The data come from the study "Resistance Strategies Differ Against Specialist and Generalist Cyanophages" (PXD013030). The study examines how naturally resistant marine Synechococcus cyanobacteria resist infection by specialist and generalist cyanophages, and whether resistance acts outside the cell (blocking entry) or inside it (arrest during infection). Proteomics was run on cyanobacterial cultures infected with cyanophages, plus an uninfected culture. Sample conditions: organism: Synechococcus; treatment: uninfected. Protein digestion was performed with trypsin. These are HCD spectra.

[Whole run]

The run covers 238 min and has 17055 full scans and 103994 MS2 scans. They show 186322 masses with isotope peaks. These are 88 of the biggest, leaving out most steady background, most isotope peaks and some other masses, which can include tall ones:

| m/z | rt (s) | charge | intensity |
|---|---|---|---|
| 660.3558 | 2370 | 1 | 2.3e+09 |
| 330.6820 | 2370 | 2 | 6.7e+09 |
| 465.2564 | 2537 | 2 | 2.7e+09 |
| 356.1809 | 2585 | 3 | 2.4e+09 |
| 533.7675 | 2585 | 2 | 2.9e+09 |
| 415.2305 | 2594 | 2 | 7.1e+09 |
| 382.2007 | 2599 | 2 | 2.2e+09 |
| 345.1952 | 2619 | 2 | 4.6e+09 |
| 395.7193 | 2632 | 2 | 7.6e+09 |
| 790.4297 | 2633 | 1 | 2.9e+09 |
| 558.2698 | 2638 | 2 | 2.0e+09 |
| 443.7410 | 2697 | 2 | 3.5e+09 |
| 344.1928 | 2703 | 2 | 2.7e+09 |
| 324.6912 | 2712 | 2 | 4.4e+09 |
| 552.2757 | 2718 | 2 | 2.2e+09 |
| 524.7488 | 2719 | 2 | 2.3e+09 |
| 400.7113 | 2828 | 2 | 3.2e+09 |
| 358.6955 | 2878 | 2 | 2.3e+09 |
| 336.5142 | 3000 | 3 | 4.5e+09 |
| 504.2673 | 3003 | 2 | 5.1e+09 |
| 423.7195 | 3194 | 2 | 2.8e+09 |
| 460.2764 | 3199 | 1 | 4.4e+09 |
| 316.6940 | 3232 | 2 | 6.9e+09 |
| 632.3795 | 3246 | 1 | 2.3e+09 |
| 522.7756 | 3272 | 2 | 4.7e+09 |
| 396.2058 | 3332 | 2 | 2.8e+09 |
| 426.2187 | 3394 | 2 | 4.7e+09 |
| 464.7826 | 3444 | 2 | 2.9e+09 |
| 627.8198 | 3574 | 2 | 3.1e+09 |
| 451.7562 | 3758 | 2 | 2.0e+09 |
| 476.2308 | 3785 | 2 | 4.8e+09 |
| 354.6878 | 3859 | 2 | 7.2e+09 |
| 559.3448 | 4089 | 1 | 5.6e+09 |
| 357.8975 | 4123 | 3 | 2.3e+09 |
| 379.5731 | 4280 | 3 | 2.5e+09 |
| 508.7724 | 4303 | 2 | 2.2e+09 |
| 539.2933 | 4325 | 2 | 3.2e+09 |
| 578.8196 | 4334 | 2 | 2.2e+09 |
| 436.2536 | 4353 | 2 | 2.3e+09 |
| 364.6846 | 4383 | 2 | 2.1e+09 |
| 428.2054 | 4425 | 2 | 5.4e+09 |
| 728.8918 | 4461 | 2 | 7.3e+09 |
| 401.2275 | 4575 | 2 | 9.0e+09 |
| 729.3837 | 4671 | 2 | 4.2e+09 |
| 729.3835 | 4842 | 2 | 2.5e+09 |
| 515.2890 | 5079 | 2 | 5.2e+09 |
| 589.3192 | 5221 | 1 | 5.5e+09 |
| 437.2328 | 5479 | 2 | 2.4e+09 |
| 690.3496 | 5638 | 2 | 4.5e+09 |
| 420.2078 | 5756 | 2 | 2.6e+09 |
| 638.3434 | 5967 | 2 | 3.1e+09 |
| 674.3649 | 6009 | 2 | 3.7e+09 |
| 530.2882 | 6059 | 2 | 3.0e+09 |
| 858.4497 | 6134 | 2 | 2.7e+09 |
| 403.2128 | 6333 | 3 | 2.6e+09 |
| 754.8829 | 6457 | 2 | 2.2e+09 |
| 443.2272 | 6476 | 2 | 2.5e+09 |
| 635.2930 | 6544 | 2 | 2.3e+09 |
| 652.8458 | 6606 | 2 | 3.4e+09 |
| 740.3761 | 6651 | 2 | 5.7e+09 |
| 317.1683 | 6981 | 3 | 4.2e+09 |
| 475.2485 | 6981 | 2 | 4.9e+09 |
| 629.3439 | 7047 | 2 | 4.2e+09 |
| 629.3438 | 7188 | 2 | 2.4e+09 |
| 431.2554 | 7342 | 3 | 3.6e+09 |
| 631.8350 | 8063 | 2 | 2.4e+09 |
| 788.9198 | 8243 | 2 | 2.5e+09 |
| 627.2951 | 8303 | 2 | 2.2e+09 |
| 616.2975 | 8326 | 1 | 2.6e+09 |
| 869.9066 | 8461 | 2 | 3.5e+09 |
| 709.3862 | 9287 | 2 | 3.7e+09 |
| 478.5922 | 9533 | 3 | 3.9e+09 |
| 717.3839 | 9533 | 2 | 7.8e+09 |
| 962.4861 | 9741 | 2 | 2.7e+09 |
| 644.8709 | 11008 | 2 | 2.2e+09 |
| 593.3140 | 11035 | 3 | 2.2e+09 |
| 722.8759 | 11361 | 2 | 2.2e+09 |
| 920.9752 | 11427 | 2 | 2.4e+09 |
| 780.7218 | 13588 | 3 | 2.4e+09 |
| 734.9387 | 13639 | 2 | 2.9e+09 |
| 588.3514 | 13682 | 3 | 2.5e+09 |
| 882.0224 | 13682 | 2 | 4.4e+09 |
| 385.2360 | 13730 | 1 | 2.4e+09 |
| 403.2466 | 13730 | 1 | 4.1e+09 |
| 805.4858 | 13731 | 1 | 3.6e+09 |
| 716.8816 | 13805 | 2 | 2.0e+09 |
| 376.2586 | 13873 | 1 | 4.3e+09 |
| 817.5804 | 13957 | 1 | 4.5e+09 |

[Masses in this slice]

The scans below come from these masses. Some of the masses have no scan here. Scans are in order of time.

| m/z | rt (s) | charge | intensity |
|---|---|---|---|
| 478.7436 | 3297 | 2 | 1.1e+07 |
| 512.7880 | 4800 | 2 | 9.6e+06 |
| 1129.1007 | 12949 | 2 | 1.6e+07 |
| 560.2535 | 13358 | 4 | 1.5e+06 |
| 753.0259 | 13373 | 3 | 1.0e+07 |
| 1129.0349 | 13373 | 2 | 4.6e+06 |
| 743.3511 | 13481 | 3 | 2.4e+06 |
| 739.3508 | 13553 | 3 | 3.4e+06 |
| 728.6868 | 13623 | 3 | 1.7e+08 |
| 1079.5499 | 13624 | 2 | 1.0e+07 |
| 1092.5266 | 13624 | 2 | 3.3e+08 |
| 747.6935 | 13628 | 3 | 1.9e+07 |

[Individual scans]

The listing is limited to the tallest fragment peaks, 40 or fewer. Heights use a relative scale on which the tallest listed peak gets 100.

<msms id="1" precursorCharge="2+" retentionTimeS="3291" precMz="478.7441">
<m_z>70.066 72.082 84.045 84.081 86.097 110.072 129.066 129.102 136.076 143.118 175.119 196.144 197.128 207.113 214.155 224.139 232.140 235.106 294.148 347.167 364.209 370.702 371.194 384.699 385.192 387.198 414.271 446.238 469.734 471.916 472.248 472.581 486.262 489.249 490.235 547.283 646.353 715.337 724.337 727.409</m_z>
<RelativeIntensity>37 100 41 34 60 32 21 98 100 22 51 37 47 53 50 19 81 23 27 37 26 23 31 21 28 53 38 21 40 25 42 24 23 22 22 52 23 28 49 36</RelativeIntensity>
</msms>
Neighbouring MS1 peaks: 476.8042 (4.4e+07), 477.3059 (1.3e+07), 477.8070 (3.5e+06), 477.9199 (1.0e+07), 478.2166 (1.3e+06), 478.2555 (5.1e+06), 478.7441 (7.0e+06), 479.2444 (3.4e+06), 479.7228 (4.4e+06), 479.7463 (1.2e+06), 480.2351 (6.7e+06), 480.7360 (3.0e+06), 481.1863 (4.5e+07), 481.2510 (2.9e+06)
Fragment annotation:
| m/z | ion |
|---|---|
| 175.12 | y(1) |
| 387.20 | y(3) |
| 486.26 | y(4) |
| 715.34 | y(6) |
| 224.14 | b(2)-H2O |
| 214.16 | a(2) |
| 469.73 | parent-H2O^2 |
| 70.07 | Imm-P |
| 72.08 | Imm-V |
| 84.05 | Imm-Q-NH3 |
| 86.10 | Imm-L/I |
Peptide call: QINDVPDR, confident

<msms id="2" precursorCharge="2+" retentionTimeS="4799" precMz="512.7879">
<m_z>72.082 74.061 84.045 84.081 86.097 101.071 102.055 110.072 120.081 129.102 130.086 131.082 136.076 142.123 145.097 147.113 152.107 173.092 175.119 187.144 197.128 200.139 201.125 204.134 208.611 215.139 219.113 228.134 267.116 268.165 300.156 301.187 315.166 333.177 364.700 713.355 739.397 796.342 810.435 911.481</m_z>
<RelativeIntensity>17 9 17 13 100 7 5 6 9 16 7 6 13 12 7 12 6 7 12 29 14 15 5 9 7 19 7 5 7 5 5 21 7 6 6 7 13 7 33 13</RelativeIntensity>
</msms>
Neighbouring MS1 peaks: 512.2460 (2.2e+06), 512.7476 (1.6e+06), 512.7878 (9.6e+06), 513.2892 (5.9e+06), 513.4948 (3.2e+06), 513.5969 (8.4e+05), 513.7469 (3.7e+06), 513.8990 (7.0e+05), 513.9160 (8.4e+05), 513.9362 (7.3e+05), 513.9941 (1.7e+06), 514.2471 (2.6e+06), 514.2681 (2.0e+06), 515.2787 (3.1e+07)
Fragment annotation:
| m/z | ion |
|---|---|
| 147.11 | y(1) |
| 739.40 | y(6) |
| 810.44 | y(7) |
| 911.48 | y(8) |
| 215.14 | b(2) |
| 129.10 | y(1)-H2O |
| 130.09 | y(1)-NH3 |
| 197.13 | b(2)-H2O |
| 268.17 | b(3)-H2O |
| 187.14 | a(2) |
| 145.10 | internal TA-CO |
| 173.09 | internal TA |
| 74.06 | Imm-T |
| 84.05 | Imm-Q-NH3 |
| 84.08 | Imm-K-NH3 |
| 86.10 | Imm-L/I |
| 101.07 | Imm-Q |
| 136.08 | Imm-Y |
Peptide call: LTASQTYLK, confident

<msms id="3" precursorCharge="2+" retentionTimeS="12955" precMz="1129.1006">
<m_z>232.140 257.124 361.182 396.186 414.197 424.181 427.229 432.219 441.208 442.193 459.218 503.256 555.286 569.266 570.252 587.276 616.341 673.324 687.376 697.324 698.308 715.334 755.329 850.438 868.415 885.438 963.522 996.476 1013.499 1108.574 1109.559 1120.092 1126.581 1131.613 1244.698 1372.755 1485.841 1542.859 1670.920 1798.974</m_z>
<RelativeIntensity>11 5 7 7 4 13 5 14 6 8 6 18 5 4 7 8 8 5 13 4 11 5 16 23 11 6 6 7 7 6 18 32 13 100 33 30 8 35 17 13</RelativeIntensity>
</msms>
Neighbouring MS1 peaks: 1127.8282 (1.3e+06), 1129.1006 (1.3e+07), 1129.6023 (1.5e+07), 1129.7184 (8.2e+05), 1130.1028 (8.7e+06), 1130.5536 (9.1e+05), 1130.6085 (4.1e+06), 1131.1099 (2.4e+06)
Fragment annotation:
| m/z | ion |
|---|---|
| 232.14 | y(2) |
| 361.18 | y(3) |
| 432.22 | y(4) |
| 503.26 | y(5) |
| 616.34 | y(6) |
| 687.38 | y(7) |
| 850.44 | y(8) |
| 963.52 | y(9) |
| 1131.61 | y(11) |
| 1244.70 | y(12) |
| 1372.76 | y(13) |
| 1485.84 | y(14) |
| 1542.86 | y(15) |
| 1670.92 | y(16) |
| 1798.97 | y(17) |
| 459.22 | b(5) |
| 587.28 | b(6) |
| 715.33 | b(7) |
| 885.44 | b(9) |
| 1013.50 | b(10) |
| 1126.58 | b(11) |
| 441.21 | b(5)-H2O |
| 442.19 | b(5)-NH3 |
| 569.27 | b(6)-H2O |
| 570.25 | b(6)-NH3 |
| 697.32 | b(7)-H2O |
| 698.31 | b(7)-NH3 |
| 755.33 | b(8)-NH3 |
| 868.42 | b(9)-NH3 |
| 996.48 | b(10)-NH3 |
| 1108.57 | b(11)-H2O |
| 1109.56 | b(11)-NH3 |
| 1120.09 | parent-H2O^2 |
| 257.12 | internal QQ |
| 427.23 | internal QQGL |
Peptide call: QGSSVQQGLQLPAIYALAAEGR, confident

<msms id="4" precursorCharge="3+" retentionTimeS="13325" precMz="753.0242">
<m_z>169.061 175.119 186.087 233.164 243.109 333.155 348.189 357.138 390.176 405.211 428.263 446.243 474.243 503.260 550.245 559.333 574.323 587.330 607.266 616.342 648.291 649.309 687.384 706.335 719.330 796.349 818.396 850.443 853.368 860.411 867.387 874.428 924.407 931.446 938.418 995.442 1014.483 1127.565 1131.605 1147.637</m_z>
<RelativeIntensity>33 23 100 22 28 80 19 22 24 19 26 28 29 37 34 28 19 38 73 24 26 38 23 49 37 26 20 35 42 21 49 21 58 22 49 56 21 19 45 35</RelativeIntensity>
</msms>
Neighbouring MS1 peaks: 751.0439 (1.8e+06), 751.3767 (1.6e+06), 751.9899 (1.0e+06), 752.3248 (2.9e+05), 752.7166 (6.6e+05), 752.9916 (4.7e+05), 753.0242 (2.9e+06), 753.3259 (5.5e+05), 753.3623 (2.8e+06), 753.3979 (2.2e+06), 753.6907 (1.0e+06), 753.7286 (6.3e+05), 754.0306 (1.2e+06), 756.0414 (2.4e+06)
Fragment annotation:
| m/z | ion |
|---|---|
| 348.19 | y(3) |
| 607.27 | y(5) |
| 706.34 | y(6) |
| 853.37 | y(7) |
| 924.41 | y(8) |
| 995.44 | y(9) |
| 186.09 | b(2) |
| 333.16 | b(3) |
| 446.24 | b(4) |
| 860.41 | y(8)-CH4SO |
| 931.45 | y(9)-CH4SO |
| 169.06 | b(2)-NH3 |
Peptide call: GQFISTSEIDALAAM[+15.9949]VSD[+57.0215]SNK, unlikely or GQFISTSEIDALAAM[+15.9949]VSDSNK[+57.0215], unlikely

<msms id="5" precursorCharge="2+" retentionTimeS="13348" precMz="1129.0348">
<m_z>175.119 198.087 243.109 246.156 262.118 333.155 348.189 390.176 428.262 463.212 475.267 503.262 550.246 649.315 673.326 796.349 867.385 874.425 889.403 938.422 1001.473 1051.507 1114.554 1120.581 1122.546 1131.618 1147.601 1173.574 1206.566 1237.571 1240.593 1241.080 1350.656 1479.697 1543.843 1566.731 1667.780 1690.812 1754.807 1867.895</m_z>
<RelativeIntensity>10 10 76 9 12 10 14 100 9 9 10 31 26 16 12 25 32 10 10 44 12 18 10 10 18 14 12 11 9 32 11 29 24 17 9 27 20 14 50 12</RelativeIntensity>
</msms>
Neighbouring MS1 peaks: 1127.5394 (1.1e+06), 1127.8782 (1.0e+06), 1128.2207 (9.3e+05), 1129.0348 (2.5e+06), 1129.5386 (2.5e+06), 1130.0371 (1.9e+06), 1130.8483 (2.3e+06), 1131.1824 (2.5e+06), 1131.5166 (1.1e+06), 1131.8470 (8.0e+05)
Fragment annotation:
| m/z | ion |
|---|---|
| 348.19 | y(3) |
| 463.21 | y(4) |
| 550.25 | y(5) |
| 649.32 | y(6) |
| 796.35 | y(7) |
| 867.39 | y(8) |
| 938.42 | y(9) |
| 1051.51 | y(10) |
| 1122.55 | y(11) |
| 1237.57 | y(12) |
| 1350.66 | y(13) |
| 1479.70 | y(14) |
| 1566.73 | y(15) |
| 1667.78 | y(16) |
| 1754.81 | y(17) |
| 1867.90 | y(18) |
| 243.11 | b(2) |
| 390.18 | b(3) |
| 503.26 | b(4) |
| 1206.57 | b(11) |
| 874.43 | y(9)-CH4SO |
| 1173.57 | y(12)-CH4SO |
| 673.33 | b(6)-H2O |
| 889.40 | b(8)-H2O |
| 1690.81 | b(16)-NH3 |
| 475.27 | a(4) |
Peptide call: [+57.0215]-GQFISTSEIDALAAM[+15.9949]VSDSNK, likely

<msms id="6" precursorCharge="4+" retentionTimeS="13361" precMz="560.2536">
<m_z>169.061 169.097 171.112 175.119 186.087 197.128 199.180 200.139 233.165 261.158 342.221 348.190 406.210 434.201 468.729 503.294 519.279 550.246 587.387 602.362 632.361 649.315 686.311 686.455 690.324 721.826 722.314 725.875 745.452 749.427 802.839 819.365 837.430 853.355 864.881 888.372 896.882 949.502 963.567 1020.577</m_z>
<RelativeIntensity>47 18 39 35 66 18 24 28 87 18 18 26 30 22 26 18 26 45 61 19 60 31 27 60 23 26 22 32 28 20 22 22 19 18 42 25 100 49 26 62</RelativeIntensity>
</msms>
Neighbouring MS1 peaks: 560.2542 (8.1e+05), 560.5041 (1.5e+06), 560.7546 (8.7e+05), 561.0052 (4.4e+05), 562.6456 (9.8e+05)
Fragment annotation:
| m/z | ion |
|---|---|
| 261.16 | y(2) |
| 348.19 | y(3) |
| 550.25 | y(5) |
| 649.32 | y(6) |
| 434.20 | y(8)^2 |
| 802.84 | y(15)^2 |
| 853.36 | y(16)^2 |
| 896.88 | y(17)^2 |
| 186.09 | b(2) |
| 864.88 | y(17)-CH4SO^2 |
| 888.37 | y(17)-NH3^2 |
| 169.06 | b(2)-NH3 |
Peptide call: GQFISTSEIDALAAM[+15.9949]VSDSNK + a calcium ion in place of two protons (+37.947 Da) (site open), possible

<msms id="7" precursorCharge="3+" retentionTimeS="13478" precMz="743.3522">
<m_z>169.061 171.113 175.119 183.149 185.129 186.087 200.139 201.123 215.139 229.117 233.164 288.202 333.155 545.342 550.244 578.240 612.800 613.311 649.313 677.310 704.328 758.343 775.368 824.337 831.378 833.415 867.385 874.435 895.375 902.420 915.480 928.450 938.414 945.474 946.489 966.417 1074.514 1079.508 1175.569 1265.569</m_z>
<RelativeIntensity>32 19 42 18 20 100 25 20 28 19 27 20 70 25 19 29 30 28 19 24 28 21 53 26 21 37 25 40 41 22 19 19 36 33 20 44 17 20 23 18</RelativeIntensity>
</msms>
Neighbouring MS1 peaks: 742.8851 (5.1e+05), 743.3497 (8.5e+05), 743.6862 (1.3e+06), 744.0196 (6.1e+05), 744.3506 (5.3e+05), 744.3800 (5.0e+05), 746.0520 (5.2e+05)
Fragment annotation:
| m/z | ion |
|---|---|
| 578.24 | y(5) |
| 677.31 | y(6) |
| 824.34 | y(7) |
| 895.38 | y(8) |
| 966.42 | y(9) |
| 1079.51 | y(10) |
| 1265.57 | y(12) |
| 186.09 | b(2) |
| 333.16 | b(3) |
| 831.38 | y(8)-CH4SO |
| 902.42 | y(9)-CH4SO |
| 169.06 | b(2)-NH3 |
| 704.33 | b(7)-NH3 |
| 945.47 | b(9)-H2O |
Peptide call: GQFISTSEIDALAAM[+15.9949]VS[+27.9949]DSNK, unlikely or GQFISTSEIDALAAM[+15.9949]VSDS[+27.9949]NK, unlikely

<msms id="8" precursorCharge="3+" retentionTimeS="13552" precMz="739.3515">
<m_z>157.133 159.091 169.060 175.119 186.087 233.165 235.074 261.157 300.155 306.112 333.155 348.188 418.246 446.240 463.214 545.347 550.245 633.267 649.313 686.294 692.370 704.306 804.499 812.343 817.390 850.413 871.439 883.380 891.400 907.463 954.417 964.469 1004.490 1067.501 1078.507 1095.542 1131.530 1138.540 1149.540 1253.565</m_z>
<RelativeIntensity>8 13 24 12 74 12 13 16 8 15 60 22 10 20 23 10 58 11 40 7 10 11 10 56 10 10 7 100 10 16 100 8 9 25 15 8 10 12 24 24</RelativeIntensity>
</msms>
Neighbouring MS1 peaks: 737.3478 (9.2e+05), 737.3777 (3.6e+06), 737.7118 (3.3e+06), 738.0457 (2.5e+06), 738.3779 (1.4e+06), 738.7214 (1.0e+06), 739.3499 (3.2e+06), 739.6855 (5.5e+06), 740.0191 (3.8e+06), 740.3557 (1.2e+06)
Fragment annotation:
| m/z | ion |
|---|---|
| 261.16 | y(2) |
| 348.19 | y(3) |
| 463.21 | y(4) |
| 550.25 | y(5) |
| 649.31 | y(6) |
| 812.34 | y(7) |
| 883.38 | y(8) |
| 954.42 | y(9) |
| 1067.50 | y(10) |
| 1138.54 | y(11) |
| 1253.57 | y(12) |
| 186.09 | b(2) |
| 333.16 | b(3) |
| 446.24 | b(4) |
| 1078.51 | b(10) |
| 1149.54 | b(11) |
| 169.06 | b(2)-NH3 |
| 1131.53 | b(11)-H2O |
| 418.25 | a(4) |
| 235.07 | internal AM[+31.9898] |
| 300.16 | internal IDA |
| 306.11 | internal AAM[+31.9898] |
Peptide call: GQFISTSEIDALAAM[+31.9898]VSDSNK, probable

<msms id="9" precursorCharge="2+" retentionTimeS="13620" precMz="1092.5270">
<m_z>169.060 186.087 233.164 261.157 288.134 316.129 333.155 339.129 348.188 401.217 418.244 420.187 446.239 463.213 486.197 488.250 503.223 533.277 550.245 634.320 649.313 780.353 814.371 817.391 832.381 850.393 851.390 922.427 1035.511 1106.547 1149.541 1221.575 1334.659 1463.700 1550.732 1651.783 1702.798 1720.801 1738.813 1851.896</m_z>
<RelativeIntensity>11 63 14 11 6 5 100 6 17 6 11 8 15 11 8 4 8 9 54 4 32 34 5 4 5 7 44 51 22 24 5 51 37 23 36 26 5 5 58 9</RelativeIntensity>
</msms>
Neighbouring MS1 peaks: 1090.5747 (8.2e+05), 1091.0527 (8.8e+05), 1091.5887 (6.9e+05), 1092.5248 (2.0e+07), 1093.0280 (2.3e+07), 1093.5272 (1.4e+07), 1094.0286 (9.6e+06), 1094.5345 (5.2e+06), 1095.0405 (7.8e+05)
Relative to scan 8, the neutral mass is about 31.99 Da lighter. The peaks in common include that scan's b(3), b(4), b(11), y(2), y(3), y(4), y(5) and y(6). Moved by the same mass: that scan's y(7) to 780.35, y(8) to 851.39, y(9) to 922.43, y(10) to 1035.51, y(11) to 1106.55.
Fragment annotation:
| m/z | ion |
|---|---|
| 261.16 | y(2) |
| 348.19 | y(3) |
| 463.21 | y(4) |
| 550.25 | y(5) |
| 649.31 | y(6) |
| 780.35 | y(7) |
| 851.39 | y(8) |
| 922.43 | y(9) |
| 1035.51 | y(10) |
| 1106.55 | y(11) |
| 1221.58 | y(12) |
| 1334.66 | y(13) |
| 1463.70 | y(14) |
| 1550.73 | y(15) |
| 1651.78 | y(16) |
| 1738.81 | y(17) |
| 1851.90 | y(18) |
| 186.09 | b(2) |
| 333.16 | b(3) |
| 446.24 | b(4) |
| 634.32 | b(6) |
| 850.39 | b(8) |
| 1149.54 | b(11) |
| 817.39 | y(16)-H2O^2 |
| 1720.80 | y(17)-H2O |
| 169.06 | b(2)-NH3 |
| 316.13 | b(3)-NH3 |
| 832.38 | b(8)-H2O |
| 418.24 | a(4) |
Peptide call: GQFISTSEIDALAAMVSDSNK, confident

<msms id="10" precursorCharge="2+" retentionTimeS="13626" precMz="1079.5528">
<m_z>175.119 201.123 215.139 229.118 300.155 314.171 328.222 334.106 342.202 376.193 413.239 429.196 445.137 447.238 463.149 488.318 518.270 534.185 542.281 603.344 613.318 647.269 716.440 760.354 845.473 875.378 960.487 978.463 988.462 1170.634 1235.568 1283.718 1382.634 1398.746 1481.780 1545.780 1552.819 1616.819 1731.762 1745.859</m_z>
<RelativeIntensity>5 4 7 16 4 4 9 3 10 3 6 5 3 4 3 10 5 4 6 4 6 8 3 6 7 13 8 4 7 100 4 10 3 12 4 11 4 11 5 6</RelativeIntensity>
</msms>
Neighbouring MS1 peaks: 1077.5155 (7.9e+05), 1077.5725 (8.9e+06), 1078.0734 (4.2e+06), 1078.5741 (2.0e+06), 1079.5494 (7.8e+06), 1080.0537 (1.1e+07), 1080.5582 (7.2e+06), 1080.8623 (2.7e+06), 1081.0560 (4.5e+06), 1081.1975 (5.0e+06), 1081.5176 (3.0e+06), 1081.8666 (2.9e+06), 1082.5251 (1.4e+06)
Fragment annotation:
| m/z | ion |
|---|---|
| 175.12 | y(1) |
| 488.32 | y(4) |
| 603.34 | y(5) |
| 845.47 | y(7) |
| 1170.63 | y(10) |
| 1283.72 | y(11) |
| 1398.75 | y(12) |
| 1545.78 | y(13) |
| 1616.82 | y(14) |
| 1745.86 | y(15) |
| 229.12 | b(2) |
| 342.20 | b(3) |
| 413.24 | b(4) |
| 542.28 | b(5) |
| 613.32 | b(6) |
| 760.35 | b(7) |
| 875.38 | b(8) |
| 988.46 | b(9) |
| 1481.78 | y(13)-CH4SO |
| 1552.82 | y(14)-CH4SO |
| 201.12 | a(2) |
| 314.17 | internal EIA |
| 334.11 | internal AM[+15.9949]D |
| 463.15 | internal EAM[+15.9949]D |
Peptide call: VEIAEAM[+15.9949]DIPLDELDSLLR, confident

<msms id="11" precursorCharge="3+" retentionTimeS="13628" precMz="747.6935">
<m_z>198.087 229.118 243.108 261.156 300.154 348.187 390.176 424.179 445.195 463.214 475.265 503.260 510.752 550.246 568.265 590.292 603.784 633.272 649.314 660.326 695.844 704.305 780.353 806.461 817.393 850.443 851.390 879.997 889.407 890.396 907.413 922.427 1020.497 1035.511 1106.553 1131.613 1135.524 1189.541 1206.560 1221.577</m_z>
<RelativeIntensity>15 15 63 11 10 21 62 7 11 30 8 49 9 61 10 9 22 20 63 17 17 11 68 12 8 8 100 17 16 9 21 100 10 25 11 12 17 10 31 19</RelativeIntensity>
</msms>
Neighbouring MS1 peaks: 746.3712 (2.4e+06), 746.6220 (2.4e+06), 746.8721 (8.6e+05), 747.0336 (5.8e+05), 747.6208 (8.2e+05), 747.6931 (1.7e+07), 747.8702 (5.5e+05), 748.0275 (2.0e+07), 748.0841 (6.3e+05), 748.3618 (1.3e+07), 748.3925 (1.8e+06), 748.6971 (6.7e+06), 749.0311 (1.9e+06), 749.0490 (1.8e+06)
Compared with scan 9, this peptide measures about 57.02 Da heavier. Recurring here: that scan's y(5), y(6), y(7), y(8), y(9), y(10), y(11) and y(12). Shifted by that mass: scan 9's b(2) to 243.11, b(3) to 390.18, b(4) to 503.26, b(8) to 907.41, b(11) to 1206.56.
Fragment annotation:
| m/z | ion |
|---|---|
| 261.16 | y(2) |
| 348.19 | y(3) |
| 463.21 | y(4) |
| 550.25 | y(5) |
| 649.31 | y(6) |
| 780.35 | y(7) |
| 851.39 | y(8) |
| 922.43 | y(9) |
| 1035.51 | y(10) |
| 1106.55 | y(11) |
| 1221.58 | y(12) |
| 243.11 | b(2) |
| 390.18 | b(3) |
| 503.26 | b(4) |
| 590.29 | b(5) |
| 907.41 | b(8) |
| 1020.50 | b(9) |
| 1135.52 | b(10) |
| 1206.56 | b(11) |
| 817.39 | y(16)-H2O^2 |
| 889.41 | b(8)-H2O |
| 1189.54 | b(11)-NH3 |
| 475.27 | a(4) |
| 229.12 | internal ID |
| 300.15 | internal IDA |
| 445.20 | internal SEID |
Peptide call: [+57.0215]-GQFISTSEIDALAAMVSDSNK, possible

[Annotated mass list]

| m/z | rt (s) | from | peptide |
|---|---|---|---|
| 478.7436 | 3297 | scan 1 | QINDVPDR |
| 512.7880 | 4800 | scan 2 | LTASQTYLK |
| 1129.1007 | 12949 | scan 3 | QGSSVQQGLQLPAIYALAAEGR |
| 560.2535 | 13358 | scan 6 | GQFISTSEIDALAAM[+15.9949]VSDSNK and a calcium ion in place of two protons (+37.947 Da), position not fixed by the fragments (only a guess) |
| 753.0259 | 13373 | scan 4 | GQFISTSEIDALAAM[+15.9949]VSD[+57.0215]SNK (only a guess) |
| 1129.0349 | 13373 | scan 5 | [+57.0215]-GQFISTSEIDALAAM[+15.9949]VSDSNK (uncertain) |
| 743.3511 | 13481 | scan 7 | GQFISTSEIDALAAM[+15.9949]VS[+27.9949]DSNK (only a guess) |
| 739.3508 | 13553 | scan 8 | GQFISTSEIDALAAM[+31.9898]VSDSNK |
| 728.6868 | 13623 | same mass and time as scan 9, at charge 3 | GQFISTSEIDALAAMVSDSNK |
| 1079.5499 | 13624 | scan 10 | VEIAEAM[+15.9949]DIPLDELDSLLR |
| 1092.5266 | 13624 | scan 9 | GQFISTSEIDALAAMVSDSNK |
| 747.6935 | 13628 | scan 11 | [+57.0215]-GQFISTSEIDALAAMVSDSNK (uncertain) |